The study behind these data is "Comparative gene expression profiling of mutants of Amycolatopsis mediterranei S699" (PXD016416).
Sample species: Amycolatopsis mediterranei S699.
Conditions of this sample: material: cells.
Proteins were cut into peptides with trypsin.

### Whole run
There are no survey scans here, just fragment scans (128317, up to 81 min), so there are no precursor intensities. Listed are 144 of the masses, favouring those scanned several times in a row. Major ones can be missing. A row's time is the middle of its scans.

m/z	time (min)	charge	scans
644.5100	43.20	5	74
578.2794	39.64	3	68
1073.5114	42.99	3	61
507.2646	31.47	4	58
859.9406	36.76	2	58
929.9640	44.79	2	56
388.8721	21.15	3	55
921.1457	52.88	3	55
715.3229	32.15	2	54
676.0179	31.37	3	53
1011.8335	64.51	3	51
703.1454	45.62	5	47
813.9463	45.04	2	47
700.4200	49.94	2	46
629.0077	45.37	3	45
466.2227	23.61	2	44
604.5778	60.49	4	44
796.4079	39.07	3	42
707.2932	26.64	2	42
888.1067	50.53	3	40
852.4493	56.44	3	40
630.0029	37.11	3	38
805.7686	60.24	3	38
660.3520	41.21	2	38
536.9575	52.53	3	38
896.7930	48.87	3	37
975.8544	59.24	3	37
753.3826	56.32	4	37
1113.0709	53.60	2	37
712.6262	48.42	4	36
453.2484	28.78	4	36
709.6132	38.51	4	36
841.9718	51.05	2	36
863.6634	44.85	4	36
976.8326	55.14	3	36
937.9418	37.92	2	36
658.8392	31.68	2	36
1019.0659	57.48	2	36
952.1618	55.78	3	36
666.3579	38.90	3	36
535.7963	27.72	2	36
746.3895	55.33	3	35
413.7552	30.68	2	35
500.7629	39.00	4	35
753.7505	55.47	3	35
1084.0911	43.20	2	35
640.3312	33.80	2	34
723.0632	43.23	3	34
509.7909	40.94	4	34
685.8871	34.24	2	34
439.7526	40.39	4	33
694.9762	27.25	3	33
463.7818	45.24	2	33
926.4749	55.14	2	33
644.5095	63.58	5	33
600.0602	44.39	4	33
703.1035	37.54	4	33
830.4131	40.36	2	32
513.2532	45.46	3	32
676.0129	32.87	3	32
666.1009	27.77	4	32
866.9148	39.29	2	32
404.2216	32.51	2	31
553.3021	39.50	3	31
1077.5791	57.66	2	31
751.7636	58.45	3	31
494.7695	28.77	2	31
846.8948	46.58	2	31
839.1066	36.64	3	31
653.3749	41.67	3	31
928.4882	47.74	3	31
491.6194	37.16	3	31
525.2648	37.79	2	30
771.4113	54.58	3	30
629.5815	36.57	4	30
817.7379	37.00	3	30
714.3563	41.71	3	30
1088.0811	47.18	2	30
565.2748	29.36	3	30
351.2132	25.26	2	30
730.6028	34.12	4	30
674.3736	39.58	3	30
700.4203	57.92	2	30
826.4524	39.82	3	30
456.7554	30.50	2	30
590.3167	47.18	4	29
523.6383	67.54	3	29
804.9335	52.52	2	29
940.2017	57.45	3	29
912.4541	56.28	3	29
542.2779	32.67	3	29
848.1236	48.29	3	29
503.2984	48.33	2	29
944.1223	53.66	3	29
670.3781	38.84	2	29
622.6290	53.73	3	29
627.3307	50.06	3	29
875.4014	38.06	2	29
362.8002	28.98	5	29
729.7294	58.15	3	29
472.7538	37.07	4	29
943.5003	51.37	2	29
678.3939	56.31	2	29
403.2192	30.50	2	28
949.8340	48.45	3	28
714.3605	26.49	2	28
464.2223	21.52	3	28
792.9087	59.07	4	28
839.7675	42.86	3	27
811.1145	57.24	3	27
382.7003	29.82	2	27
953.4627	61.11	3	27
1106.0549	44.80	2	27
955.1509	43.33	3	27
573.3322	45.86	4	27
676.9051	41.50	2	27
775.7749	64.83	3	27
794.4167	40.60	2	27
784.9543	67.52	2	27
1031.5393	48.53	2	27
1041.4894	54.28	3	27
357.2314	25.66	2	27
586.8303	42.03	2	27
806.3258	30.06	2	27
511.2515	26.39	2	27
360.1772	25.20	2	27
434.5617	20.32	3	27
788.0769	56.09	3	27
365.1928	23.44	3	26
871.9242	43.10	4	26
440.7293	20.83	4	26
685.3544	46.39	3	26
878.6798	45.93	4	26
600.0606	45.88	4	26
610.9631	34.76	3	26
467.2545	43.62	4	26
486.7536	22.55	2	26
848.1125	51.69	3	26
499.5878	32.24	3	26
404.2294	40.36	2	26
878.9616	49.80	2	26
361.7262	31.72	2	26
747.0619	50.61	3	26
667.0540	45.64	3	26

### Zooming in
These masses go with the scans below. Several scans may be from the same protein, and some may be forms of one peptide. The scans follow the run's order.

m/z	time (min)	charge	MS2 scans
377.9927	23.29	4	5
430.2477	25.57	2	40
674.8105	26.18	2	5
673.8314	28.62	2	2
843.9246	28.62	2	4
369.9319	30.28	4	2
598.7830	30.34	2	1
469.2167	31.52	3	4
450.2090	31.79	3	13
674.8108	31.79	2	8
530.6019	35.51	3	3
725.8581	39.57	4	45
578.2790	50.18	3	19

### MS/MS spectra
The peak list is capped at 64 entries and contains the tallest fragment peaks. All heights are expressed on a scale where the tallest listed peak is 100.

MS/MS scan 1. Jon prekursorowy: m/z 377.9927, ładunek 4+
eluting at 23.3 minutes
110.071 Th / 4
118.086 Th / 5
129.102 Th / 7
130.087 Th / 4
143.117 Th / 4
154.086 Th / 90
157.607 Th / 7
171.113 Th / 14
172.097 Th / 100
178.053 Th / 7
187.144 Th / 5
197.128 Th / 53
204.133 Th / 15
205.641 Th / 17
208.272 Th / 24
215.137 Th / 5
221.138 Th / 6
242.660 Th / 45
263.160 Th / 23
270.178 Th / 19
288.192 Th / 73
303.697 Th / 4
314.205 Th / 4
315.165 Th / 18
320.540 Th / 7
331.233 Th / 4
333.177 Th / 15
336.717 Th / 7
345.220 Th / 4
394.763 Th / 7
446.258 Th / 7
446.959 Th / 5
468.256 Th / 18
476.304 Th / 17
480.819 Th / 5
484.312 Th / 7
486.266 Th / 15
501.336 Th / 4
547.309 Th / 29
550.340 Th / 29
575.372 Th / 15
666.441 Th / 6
Candidate: unidentified

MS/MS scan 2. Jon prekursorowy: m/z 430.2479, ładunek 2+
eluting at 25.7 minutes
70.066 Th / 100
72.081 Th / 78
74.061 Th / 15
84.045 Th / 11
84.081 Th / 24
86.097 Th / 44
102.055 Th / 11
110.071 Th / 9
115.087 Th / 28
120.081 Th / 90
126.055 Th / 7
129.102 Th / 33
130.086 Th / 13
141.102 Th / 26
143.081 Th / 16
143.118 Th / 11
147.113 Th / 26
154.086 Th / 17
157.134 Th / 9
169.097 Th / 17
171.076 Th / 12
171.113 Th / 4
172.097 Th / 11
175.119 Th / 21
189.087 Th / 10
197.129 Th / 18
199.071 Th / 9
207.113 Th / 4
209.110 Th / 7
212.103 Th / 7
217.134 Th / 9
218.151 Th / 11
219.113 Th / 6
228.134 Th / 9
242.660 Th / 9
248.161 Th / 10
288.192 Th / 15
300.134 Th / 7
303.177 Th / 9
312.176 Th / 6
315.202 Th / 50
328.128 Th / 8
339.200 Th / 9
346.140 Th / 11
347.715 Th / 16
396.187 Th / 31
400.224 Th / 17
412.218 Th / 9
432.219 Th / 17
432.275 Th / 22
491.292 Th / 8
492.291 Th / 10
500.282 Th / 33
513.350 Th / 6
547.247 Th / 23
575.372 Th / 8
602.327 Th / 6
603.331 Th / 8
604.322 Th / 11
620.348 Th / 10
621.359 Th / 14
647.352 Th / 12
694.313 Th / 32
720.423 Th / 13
Candidate: no reliable match

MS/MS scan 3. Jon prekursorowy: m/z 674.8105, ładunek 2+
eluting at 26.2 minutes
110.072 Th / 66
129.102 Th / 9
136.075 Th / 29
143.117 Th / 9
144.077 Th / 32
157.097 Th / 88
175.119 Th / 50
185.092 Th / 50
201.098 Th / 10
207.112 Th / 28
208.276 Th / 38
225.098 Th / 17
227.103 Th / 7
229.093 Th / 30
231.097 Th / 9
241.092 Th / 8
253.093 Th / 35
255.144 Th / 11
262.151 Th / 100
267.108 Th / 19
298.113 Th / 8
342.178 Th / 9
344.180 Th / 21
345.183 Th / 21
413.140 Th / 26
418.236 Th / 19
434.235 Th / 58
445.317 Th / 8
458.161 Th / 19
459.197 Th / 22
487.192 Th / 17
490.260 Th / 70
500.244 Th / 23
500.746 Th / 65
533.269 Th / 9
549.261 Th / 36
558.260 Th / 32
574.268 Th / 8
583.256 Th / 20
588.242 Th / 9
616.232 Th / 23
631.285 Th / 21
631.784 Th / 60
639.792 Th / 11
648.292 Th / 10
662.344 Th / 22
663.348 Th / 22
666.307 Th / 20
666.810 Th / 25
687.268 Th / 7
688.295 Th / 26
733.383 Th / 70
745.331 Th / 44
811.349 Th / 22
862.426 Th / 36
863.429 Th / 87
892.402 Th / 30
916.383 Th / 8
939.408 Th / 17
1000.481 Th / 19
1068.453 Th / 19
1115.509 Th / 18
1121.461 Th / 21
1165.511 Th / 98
Candidate: AYDHEAIDTSAR
ID confidence: 99%
Protein: Small ribosomal subunit protein uS10 (rpsJ, A0A9R0NR92)
Ion assignments: 175.119 is y1, 434.235 is y4, 549.261 is y5, 662.344 is y6, 733.383 is y7, 862.426 is y8, 500.244 is y9++, 487.192 is b4, 616.232 is b5, 687.268 is b6, 207.112 is a2, 459.197 is a4, 588.242 is a5, 110.072 is imm H, 136.075 is imm Y
Apparently also in the isolation window: SPPEQYDDATAR [z=2] - 185.092 is b2, 418.236 is y4, 533.269 is y5, 648.292 is y6, 939.408 is y8, 1068.453 is y9, 1165.511 is y10

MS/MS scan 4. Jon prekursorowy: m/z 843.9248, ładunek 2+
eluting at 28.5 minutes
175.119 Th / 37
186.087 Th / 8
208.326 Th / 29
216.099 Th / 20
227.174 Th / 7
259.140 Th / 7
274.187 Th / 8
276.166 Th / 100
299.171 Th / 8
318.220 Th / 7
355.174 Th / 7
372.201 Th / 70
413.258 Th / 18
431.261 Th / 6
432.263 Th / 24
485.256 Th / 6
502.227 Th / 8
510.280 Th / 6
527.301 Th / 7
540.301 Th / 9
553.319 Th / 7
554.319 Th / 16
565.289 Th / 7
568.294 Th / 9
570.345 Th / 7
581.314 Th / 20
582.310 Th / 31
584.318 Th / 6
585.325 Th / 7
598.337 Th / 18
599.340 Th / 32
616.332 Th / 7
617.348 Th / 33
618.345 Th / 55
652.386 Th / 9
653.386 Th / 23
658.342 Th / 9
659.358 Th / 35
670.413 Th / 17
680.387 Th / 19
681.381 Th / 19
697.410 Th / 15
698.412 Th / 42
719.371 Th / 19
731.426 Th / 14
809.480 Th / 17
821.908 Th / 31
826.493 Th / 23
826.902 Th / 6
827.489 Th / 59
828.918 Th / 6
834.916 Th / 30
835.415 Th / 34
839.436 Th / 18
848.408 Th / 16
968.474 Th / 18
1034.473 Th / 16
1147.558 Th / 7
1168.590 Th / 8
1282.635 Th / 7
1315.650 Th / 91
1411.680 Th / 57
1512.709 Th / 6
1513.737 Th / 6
Candidate: not identified

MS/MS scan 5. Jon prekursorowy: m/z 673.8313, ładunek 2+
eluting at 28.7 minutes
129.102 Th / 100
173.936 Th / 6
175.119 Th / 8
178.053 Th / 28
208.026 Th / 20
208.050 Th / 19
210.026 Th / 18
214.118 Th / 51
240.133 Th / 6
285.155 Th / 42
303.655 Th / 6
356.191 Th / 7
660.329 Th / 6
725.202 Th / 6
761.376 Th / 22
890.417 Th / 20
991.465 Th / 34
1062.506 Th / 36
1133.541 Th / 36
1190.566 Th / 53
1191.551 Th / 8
Candidate: unknown

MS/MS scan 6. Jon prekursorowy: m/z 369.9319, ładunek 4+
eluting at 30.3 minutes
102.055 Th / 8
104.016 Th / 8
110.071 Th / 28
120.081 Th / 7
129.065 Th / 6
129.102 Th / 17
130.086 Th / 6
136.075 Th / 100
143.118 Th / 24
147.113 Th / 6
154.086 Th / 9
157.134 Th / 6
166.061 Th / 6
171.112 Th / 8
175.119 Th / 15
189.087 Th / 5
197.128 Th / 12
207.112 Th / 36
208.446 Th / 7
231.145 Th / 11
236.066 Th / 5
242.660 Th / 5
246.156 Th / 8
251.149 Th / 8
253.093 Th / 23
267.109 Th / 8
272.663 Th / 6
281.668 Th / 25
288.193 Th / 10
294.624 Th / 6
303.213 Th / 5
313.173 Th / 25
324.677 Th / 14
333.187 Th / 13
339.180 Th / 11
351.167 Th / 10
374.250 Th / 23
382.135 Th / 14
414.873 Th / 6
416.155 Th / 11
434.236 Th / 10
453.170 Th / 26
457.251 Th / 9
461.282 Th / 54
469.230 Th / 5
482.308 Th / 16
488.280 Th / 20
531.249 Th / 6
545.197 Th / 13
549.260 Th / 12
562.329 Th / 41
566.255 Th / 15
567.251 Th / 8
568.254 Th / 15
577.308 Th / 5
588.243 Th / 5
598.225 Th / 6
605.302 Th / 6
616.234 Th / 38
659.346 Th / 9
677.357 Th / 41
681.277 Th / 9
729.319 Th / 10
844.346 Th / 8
Against scan 3, this peptide measures about 128.09 Da heavier. The peaks in common include scan 3's b5. Moved by the same mass: that scan's y1 to 303.213 (y2 here), y4 to 562.329 (y5 here), y5 to 677.357 (y6 here).
Candidate: AYDHEAIDTSARK
ID confidence: 99%
Protein: Small ribosomal subunit protein uS10 (rpsJ, A0A9R0NR92)
Ion assignments: 147.113 is y1, 303.213 is y2, 374.250 is y3, 461.282 is y4, 231.145 is y4++, 562.329 is y5, 281.668 is y5++, 677.357 is y6, 339.180 is y6++, 414.873 is y11+++, 469.230 is y12+++, 616.234 is b5, 129.102 is y1-H2O, 130.086 is y1-NH3, 272.663 is y5-H2O++, 659.346 is y6-H2O, 598.225 is b5-H2O, 207.112 is a2, 588.243 is a5, 189.087 is int TS, 253.093 is int DH, 267.109 is int HE, 382.135 is int DHE, 416.155 is int YDH, 453.170 is int DHEA, 545.197 is int YDHE, 102.055 is imm E, 110.071 is imm H, 136.075 is imm Y

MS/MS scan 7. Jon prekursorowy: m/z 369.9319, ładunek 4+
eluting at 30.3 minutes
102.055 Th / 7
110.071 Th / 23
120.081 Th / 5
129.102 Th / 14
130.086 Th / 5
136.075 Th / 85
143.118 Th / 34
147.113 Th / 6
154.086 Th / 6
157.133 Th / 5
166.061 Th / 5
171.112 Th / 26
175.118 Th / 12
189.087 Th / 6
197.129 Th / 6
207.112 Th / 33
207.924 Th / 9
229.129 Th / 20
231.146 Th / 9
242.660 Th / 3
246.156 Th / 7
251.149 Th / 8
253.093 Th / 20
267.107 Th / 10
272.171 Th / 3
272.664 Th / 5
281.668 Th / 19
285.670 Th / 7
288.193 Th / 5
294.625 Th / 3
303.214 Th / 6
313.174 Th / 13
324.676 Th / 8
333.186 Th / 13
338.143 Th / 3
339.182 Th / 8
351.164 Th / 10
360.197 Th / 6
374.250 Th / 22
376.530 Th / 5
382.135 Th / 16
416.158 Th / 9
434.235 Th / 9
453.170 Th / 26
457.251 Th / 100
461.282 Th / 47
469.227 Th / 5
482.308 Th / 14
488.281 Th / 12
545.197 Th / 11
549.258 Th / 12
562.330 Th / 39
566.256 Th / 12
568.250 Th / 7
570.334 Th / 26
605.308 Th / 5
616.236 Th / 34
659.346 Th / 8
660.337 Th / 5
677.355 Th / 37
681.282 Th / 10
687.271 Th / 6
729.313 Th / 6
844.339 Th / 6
Same precursor as scan 6 and at about the same time. Recurring here: scan 6's y3, y4, y4++, y5, y5++, y6, y6++ and y12+++.
Candidate: AYDHEAIDTSARK
ID confidence: 99%
Protein: Small ribosomal subunit protein uS10 (rpsJ, A0A9R0NR92)
Ion assignments: 147.113 is y1, 303.214 is y2, 374.250 is y3, 461.282 is y4, 231.146 is y4++, 562.330 is y5, 281.668 is y5++, 677.355 is y6, 339.182 is y6++, 376.530 is y10+++, 469.227 is y12+++, 616.236 is b5, 687.271 is b6, 129.102 is y1-H2O, 130.086 is y1-NH3, 272.664 is y5-H2O++, 659.346 is y6-H2O, 660.337 is y6-NH3, 207.112 is a2, 189.087 is int TS, 253.093 is int DH, 267.107 is int HE, 338.143 is int HEA, 382.135 is int DHE, 416.158 is int YDH, 453.170 is int DHEA, 545.197 is int YDHE, 102.055 is imm E, 110.071 is imm H, 136.075 is imm Y

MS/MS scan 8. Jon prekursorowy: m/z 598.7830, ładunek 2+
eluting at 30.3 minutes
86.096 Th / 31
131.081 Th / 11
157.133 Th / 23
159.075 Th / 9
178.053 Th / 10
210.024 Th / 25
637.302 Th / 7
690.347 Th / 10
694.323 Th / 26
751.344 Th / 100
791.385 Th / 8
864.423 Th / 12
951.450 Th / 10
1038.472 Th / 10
Candidate: TGTYTSAGADPR
ID confidence: 30%
Protein: Metallo-beta-lactamase domain-containing protein (RAM_35705, A0A9R0UC70), if the peptide is right
Ion assignments: 1038.472 is y10, 159.075 is b2, 131.081 is a2

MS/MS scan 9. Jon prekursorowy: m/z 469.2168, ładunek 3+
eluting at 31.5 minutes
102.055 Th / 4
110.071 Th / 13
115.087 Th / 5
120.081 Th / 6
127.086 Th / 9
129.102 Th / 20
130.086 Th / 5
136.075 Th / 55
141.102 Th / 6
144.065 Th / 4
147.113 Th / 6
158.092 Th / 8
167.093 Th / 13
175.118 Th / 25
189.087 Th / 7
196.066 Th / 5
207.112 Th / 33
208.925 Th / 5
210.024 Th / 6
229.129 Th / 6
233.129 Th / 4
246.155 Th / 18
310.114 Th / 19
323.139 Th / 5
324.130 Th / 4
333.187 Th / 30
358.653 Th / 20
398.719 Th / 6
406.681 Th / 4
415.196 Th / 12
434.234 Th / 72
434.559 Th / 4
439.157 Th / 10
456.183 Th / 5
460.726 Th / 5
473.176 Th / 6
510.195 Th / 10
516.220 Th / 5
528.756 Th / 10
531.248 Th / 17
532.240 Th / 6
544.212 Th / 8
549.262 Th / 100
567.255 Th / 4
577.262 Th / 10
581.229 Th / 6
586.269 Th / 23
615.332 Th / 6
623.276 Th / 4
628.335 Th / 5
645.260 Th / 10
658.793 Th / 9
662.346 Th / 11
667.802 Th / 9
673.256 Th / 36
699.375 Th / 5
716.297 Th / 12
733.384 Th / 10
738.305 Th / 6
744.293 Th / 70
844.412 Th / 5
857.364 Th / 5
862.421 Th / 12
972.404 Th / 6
Relative to scan 3, the neutral mass is about 57.02 Da heavier. Shared peaks include that scan's y1, y4, y5, y6, y7 and y8. Shifted by that mass, divided by the ion's charge: that scan's b4 to 544.212, b5 to 673.256, b6 to 744.293, y9++ to 528.756.
Candidate: AYDH(+57.02)EAIDTSAR
ID confidence: 85%
Protein: Small ribosomal subunit protein uS10 (rpsJ, A0A9R0NR92)
Ion assignments: 175.118 is y1, 246.155 is y2, 333.187 is y3, 434.234 is y4, 549.262 is y5, 662.346 is y6, 733.384 is y7, 862.421 is y8, 528.756 is y9++, 586.269 is y10++, 667.802 is y11++, 544.212 is b4, 673.256 is b5, 744.293 is b6, 972.404 is b8, 158.092 is y1-NH3, 229.129 is y2-NH3, 531.248 is y5-H2O, 532.240 is y5-NH3, 844.412 is y8-H2O, 577.262 is y10-H2O++, 658.793 is y11-H2O++, 207.112 is a2, 516.220 is a4, 645.260 is a5, 716.297 is a6, 189.087 is int TS, 310.114 is int DH(+57.02), 324.130 is int H(+57.02)E, 439.157 is int DH(+57.02)E, 473.176 is int YDH(+57.02), 510.195 is int DH(+57.02)EA, 102.055 is imm E, 110.071 is imm H, 136.075 is imm Y

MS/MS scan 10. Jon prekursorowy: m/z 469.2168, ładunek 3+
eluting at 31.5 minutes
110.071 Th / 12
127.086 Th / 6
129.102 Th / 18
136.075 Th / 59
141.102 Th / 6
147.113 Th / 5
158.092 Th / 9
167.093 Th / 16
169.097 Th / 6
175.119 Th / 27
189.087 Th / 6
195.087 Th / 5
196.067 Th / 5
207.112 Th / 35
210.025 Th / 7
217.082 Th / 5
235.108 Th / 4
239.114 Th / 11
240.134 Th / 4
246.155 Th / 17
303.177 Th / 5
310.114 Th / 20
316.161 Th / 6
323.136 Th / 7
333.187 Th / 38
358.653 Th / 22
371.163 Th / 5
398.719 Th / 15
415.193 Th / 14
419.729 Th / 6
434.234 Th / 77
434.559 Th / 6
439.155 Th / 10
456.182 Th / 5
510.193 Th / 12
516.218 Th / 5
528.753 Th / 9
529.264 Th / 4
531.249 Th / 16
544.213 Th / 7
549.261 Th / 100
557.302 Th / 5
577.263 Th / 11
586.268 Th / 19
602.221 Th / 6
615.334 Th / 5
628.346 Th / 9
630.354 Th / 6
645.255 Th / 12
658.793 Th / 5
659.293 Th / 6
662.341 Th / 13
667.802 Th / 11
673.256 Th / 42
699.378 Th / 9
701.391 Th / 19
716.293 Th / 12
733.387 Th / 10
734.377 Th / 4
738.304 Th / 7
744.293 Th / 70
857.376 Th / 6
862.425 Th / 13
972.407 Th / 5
Same precursor as scan 9 and at about the same time. Shared peaks include scan 9's y4, y5, y6, y7, y8, y9++, y10++ and y11++.
Candidate: AYDH(+57.02)EAIDTSAR
ID confidence: 80%
Lower-ranked matches: AYD(+57.02)HEAIDTSAR, 5%
The peaks do not settle the modification site.
Protein: Small ribosomal subunit protein uS10 (rpsJ, A0A9R0NR92)
Ion assignments, assuming the first: 175.119 is y1, 246.155 is y2, 333.187 is y3, 434.234 is y4, 549.261 is y5, 662.341 is y6, 733.387 is y7, 862.425 is y8, 528.753 is y9++, 586.268 is y10++, 667.802 is y11++, 235.108 is b2, 544.213 is b4, 673.256 is b5, 744.293 is b6, 857.376 is b7, 972.407 is b8, 158.092 is y1-NH3, 316.161 is y3-NH3, 531.249 is y5-H2O, 577.263 is y10-H2O++, 658.793 is y11-H2O++, 659.293 is y11-NH3++, 207.112 is a2, 516.218 is a4, 716.293 is a6, 189.087 is int TS, 217.082 is int DT, 310.114 is int DH(+57.02), 439.155 is int DH(+57.02)E, 510.193 is int DH(+57.02)EA, 602.221 is int YDH(+57.02)E, 110.071 is imm H, 136.075 is imm Y

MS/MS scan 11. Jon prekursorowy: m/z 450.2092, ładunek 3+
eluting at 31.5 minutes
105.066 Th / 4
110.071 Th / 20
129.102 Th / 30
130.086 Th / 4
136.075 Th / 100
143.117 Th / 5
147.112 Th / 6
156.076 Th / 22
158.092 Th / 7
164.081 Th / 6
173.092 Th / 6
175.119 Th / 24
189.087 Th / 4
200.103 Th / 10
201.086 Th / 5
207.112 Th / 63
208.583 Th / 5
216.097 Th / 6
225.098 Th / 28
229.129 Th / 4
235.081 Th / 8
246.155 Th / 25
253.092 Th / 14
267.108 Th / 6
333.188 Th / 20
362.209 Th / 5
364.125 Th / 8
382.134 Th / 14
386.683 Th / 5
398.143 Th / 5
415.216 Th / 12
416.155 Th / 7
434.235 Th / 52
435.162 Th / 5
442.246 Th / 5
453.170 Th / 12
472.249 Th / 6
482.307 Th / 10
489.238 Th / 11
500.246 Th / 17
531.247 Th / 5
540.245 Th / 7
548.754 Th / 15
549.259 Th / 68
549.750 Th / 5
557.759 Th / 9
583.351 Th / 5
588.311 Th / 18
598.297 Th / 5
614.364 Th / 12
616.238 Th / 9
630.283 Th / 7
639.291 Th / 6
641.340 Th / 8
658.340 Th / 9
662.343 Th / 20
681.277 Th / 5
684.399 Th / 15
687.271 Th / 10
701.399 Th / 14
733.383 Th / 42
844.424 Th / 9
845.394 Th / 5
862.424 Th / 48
The same neutral mass as scan 3, in a different charge state, but 5 min later. Recurring here: that scan's b6, y1, y4, y5, y6, y7, y8 and y9++.
Candidate: AYDHEAIDTSAR
ID confidence: 99%
Protein: Small ribosomal subunit protein uS10 (rpsJ, A0A9R0NR92)
Ion assignments: 175.119 is y1, 246.155 is y2, 333.188 is y3, 434.235 is y4, 549.259 is y5, 662.343 is y6, 733.383 is y7, 862.424 is y8, 500.246 is y9++, 557.759 is y10++, 639.291 is y11++, 616.238 is b5, 687.271 is b6, 158.092 is y1-NH3, 229.129 is y2-NH3, 531.247 is y5-H2O, 845.394 is y8-NH3, 548.754 is y10-H2O++, 630.283 is y11-H2O++, 207.112 is a2, 173.092 is int EA-CO, 189.087 is int TS, 201.086 is int EA, 225.098 is int DH-CO, 253.092 is int DH, 267.108 is int HE, 364.125 is int DHE-H2O, 382.134 is int DHE, 416.155 is int YDH, 453.170 is int DHEA, 110.071 is imm H, 136.075 is imm Y

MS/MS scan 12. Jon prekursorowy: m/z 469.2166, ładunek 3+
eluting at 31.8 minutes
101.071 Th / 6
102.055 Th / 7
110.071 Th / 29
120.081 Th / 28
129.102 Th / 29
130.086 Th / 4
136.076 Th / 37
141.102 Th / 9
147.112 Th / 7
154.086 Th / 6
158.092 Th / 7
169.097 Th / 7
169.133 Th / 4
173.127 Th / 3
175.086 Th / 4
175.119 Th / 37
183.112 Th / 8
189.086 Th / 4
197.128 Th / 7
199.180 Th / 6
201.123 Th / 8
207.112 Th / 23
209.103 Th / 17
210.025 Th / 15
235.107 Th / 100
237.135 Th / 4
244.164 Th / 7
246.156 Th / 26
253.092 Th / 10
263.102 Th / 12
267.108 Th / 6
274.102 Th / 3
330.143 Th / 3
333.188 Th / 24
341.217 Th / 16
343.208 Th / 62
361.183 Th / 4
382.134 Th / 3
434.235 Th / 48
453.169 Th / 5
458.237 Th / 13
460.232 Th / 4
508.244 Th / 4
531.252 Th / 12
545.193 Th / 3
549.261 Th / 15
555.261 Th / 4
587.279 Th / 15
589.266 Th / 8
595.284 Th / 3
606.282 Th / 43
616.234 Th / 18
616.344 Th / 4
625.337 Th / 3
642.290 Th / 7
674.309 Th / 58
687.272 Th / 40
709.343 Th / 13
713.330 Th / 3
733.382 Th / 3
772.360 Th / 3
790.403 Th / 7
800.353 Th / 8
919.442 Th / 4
Same precursor as scan 9 and at about the same time. A modification may sit on another residue here, which would move the fragments between the two sites. The peaks in common include that scan's y1, y2, y3 and y4.
Candidate: AYDHEAID(+57.02)TSAR
ID confidence: 90%
Protein: Small ribosomal subunit protein uS10 (rpsJ, A0A9R0NR92)
Ion assignments: 175.119 is y1, 246.156 is y2, 333.188 is y3, 434.235 is y4, 606.282 is y5, 790.403 is y7, 919.442 is y8, 235.107 is b2, 616.234 is b5, 687.272 is b6, 800.353 is b7, 158.092 is y1-NH3, 207.112 is a2, 772.360 is a7, 189.086 is int TS, 253.092 is int DH, 267.108 is int HE, 274.102 is int D(+57.02)T, 382.134 is int DHE, 453.169 is int DHEA, 102.055 is imm E, 110.071 is imm H, 136.076 is imm Y

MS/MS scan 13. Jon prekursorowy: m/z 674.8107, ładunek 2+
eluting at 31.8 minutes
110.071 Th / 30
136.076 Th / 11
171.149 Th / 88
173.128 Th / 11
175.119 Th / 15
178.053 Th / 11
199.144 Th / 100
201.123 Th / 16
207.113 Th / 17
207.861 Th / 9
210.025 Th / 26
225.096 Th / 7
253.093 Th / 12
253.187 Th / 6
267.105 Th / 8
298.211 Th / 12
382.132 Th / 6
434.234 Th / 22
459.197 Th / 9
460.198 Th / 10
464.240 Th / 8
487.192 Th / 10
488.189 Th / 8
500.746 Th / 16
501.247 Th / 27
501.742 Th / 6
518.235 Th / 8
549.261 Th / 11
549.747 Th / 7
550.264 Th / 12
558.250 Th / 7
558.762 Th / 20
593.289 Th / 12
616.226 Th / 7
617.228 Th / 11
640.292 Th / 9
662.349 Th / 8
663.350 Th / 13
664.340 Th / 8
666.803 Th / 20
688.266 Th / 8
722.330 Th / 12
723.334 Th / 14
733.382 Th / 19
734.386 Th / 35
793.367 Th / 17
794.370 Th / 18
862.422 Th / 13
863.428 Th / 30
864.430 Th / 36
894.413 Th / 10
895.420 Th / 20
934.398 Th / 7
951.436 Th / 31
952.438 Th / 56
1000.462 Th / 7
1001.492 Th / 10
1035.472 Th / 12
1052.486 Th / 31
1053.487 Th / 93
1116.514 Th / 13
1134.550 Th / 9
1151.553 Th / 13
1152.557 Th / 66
The same precursor as scan 3, but 6 min later. The peaks in common include scan 3's b4, y1, y4, y5, y6, y7 and y8.
Candidate: AYDHEAIDTSAR
ID confidence: 90%
Protein: Small ribosomal subunit protein uS10 (rpsJ, A0A9R0NR92)
Ion assignments: 175.119 is y1, 434.234 is y4, 549.261 is y5, 662.349 is y6, 733.382 is y7, 862.422 is y8, 487.192 is b4, 207.113 is a2, 459.197 is a4, 110.071 is imm H, 136.076 is imm Y
Apparently also in the isolation window: VVVTGTAEETTSR [z=2] - 199.144 is b2, 298.211 is b3, 593.289 is y5, 722.330 is y6, 793.367 is y7, 894.413 is y8, 951.436 is y9, 1052.486 is y10, 1151.553 is y11

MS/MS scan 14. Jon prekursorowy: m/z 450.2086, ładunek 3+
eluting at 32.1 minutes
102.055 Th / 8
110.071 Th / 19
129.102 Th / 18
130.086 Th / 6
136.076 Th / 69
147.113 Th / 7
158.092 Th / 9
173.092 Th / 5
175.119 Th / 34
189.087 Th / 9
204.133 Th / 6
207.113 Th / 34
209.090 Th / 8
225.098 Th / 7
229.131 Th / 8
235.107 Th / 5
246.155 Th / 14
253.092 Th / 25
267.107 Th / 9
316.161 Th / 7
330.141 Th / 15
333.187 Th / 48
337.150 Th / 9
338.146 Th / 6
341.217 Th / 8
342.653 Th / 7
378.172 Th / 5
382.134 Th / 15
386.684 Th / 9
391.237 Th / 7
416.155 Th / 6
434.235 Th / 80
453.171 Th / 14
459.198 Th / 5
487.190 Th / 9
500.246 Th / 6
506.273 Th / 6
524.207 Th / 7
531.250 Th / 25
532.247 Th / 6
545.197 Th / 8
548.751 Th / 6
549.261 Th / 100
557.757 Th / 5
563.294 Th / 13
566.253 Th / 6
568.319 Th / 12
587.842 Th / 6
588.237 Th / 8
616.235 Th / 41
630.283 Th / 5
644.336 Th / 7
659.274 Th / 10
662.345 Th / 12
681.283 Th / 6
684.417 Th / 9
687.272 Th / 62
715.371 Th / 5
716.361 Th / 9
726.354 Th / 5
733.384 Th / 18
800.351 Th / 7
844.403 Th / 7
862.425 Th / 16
The same precursor as scan 11. The peaks in common include scan 11's y3, y4, y5, y6, y7, y8, y9++ and y10++.
Candidate: AYDHEAIDTSAR
ID confidence: 99%
Protein: Small ribosomal subunit protein uS10 (rpsJ, A0A9R0NR92)
Ion assignments: 175.119 is y1, 246.155 is y2, 333.187 is y3, 434.235 is y4, 549.261 is y5, 662.345 is y6, 733.384 is y7, 862.425 is y8, 500.246 is y9++, 557.757 is y10++, 235.107 is b2, 487.190 is b4, 616.235 is b5, 687.272 is b6, 800.351 is b7, 158.092 is y1-NH3, 229.131 is y2-NH3, 316.161 is y3-NH3, 531.250 is y5-H2O, 644.336 is y6-H2O, 715.371 is y7-H2O, 716.361 is y7-NH3, 548.751 is y10-H2O++, 630.283 is y11-H2O++, 207.113 is a2, 459.198 is a4, 588.237 is a5, 659.274 is a6, 189.087 is int TS, 225.098 is int DH-CO, 253.092 is int DH, 267.107 is int HE, 338.146 is int HEA, 382.134 is int DHE, 416.155 is int YDH, 453.171 is int DHEA, 545.197 is int YDHE, 102.055 is imm E, 110.071 is imm H, 136.076 is imm Y

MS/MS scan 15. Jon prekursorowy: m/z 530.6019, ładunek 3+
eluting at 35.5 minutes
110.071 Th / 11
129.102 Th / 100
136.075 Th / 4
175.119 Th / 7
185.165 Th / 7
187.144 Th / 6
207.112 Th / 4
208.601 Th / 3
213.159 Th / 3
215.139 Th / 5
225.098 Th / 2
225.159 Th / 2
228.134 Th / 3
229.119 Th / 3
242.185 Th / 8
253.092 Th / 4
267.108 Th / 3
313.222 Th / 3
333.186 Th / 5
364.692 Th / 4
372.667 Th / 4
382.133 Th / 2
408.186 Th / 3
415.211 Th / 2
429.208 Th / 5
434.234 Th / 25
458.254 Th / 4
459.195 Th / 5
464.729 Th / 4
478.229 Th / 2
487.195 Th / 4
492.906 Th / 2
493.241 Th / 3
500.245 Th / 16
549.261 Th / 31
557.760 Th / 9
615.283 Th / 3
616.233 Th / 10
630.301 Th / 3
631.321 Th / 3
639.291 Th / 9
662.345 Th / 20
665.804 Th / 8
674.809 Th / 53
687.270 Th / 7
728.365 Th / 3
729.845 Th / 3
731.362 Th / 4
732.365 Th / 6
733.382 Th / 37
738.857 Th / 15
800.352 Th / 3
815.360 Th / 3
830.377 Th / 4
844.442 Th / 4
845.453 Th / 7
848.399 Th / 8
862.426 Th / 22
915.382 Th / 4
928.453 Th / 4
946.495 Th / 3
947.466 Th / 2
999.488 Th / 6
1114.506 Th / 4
Relative to scan 9, this peptide measures about 184.16 Da heavier. Shared peaks include scan 9's y1, y3, y4, y5, y6, y7 and y8. Moved by the same mass: scan 9's b4 to 728.365 (b6 here), b6 to 928.453 (b8 here).
Candidate: LKAYDHEAIDTSAR
ID confidence: 99%
Protein: Small ribosomal subunit protein uS10 (rpsJ, A0A9R0NR92)
Ion assignments: 175.119 is y1, 333.186 is y3, 434.234 is y4, 549.261 is y5, 662.345 is y6, 733.382 is y7, 862.426 is y8, 999.488 is y9, 500.245 is y9++, 1114.506 is y10, 557.760 is y10++, 639.291 is y11++, 674.809 is y12++, 738.857 is y13++, 492.906 is y13+++, 242.185 is b2, 313.222 is b3, 728.365 is b6, 364.692 is b6++, 429.208 is b7++, 928.453 is b8, 464.729 is b8++, 665.804 is y12-H2O++, 729.845 is y13-H2O++, 225.159 is b2-NH3, 225.098 is int DH-CO, 229.119 is int ID, 253.092 is int DH, 267.108 is int HE, 382.133 is int DHE, 478.229 is int KAYD, 487.195 is int AYDH, 110.071 is imm H, 136.075 is imm Y, 493.241 is y13+++ isotope

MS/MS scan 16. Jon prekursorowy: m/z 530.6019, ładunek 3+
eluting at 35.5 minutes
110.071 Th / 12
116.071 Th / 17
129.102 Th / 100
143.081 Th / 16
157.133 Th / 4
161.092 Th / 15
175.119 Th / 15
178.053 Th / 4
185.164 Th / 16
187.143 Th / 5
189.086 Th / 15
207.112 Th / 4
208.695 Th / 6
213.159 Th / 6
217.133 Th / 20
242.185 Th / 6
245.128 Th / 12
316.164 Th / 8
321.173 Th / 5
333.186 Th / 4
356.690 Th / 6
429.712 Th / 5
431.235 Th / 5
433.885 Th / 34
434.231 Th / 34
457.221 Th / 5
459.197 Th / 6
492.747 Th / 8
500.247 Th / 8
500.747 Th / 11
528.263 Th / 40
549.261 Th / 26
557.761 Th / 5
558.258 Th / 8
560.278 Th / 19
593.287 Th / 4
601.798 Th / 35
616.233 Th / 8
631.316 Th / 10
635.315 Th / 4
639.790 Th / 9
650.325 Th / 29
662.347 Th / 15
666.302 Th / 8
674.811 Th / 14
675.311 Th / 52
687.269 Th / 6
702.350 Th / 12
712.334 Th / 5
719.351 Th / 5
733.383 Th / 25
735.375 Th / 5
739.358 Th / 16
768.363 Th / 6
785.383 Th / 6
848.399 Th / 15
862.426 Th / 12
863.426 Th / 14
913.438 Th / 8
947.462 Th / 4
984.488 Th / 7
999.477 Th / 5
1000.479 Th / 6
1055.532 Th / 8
The same precursor as scan 15 and at about the same time. The peaks in common include scan 15's y5, y6, y7, y8, y9, y9++, y10++ and y12++.
Candidate: LKAYDHEAIDTSAR
ID confidence: 99%
Protein: Small ribosomal subunit protein uS10 (rpsJ, A0A9R0NR92)
Ion assignments: 175.119 is y1, 333.186 is y3, 434.231 is y4, 549.261 is y5, 662.347 is y6, 733.383 is y7, 862.426 is y8, 999.477 is y9, 500.247 is y9++, 557.761 is y10++, 674.811 is y12++, 242.185 is b2, 316.164 is y3-NH3, 666.302 is y12-NH3++, 110.071 is imm H

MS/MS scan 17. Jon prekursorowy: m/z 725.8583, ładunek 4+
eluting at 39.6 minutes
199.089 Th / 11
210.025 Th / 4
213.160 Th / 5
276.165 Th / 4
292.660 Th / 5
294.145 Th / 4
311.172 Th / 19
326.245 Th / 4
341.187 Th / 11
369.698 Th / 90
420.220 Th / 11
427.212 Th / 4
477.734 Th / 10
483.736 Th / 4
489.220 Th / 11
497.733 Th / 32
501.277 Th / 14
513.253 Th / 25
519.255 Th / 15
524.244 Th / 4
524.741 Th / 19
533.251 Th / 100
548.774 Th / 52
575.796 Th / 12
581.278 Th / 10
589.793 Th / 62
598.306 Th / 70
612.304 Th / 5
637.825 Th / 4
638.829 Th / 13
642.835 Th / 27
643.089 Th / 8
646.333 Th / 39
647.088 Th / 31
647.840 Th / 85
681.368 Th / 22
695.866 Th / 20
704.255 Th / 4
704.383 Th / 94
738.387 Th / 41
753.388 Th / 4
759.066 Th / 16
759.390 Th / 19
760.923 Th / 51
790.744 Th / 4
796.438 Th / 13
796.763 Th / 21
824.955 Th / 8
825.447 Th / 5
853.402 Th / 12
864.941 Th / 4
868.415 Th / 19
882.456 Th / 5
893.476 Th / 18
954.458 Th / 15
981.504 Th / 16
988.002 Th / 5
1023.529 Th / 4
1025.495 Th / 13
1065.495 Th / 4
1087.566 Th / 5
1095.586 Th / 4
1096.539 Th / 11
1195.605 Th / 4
Candidate: not identified

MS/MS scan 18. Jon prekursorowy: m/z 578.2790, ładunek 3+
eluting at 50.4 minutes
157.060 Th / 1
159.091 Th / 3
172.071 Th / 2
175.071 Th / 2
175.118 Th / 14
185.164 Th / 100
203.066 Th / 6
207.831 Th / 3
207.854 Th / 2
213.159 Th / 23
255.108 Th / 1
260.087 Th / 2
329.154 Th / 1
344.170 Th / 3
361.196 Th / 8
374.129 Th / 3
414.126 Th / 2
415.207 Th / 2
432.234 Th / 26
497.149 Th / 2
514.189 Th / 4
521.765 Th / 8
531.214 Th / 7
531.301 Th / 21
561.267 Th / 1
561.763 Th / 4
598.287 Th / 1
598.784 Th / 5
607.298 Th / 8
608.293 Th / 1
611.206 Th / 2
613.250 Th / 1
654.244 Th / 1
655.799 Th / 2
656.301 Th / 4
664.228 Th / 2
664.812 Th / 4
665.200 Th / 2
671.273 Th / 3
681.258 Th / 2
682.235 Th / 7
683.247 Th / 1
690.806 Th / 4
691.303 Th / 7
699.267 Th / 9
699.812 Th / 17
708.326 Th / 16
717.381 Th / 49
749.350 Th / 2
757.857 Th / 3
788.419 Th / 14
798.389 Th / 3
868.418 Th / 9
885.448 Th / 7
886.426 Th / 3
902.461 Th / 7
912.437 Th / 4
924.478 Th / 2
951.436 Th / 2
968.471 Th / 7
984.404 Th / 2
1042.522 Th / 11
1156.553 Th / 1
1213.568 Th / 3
Candidate: unknown

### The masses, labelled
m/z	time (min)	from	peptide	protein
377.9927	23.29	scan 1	unassigned	-
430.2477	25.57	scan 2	unassigned	-
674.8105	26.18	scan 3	AYDHEAIDTSAR	rpsJ
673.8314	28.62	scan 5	unassigned	-
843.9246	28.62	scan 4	unassigned	-
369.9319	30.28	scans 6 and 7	AYDHEAIDTSARK	rpsJ
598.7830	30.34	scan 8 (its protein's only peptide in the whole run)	TGTYTSAGADPR (only a guess)	Metallo-beta-lactamase domain-containing protein (A0A9R0UC70), if the peptide is right (rests on one peptide)
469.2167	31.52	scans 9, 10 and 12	AYDHEAID(+57.02)TSAR	rpsJ
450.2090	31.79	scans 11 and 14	AYDHEAIDTSAR	rpsJ
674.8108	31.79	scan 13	AYDHEAIDTSAR	rpsJ
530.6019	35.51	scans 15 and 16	LKAYDHEAIDTSAR	rpsJ
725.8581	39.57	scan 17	unassigned	-
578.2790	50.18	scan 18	unassigned	-

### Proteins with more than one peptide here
- Scans 3, 6, 7, 9, 10, 11, 12, 13, 14, 15 and 16: 3 peptides of Small ribosomal subunit protein uS10 (rpsJ, A0A9R0NR92). These scans cover residues 10-24 of its 101 residues.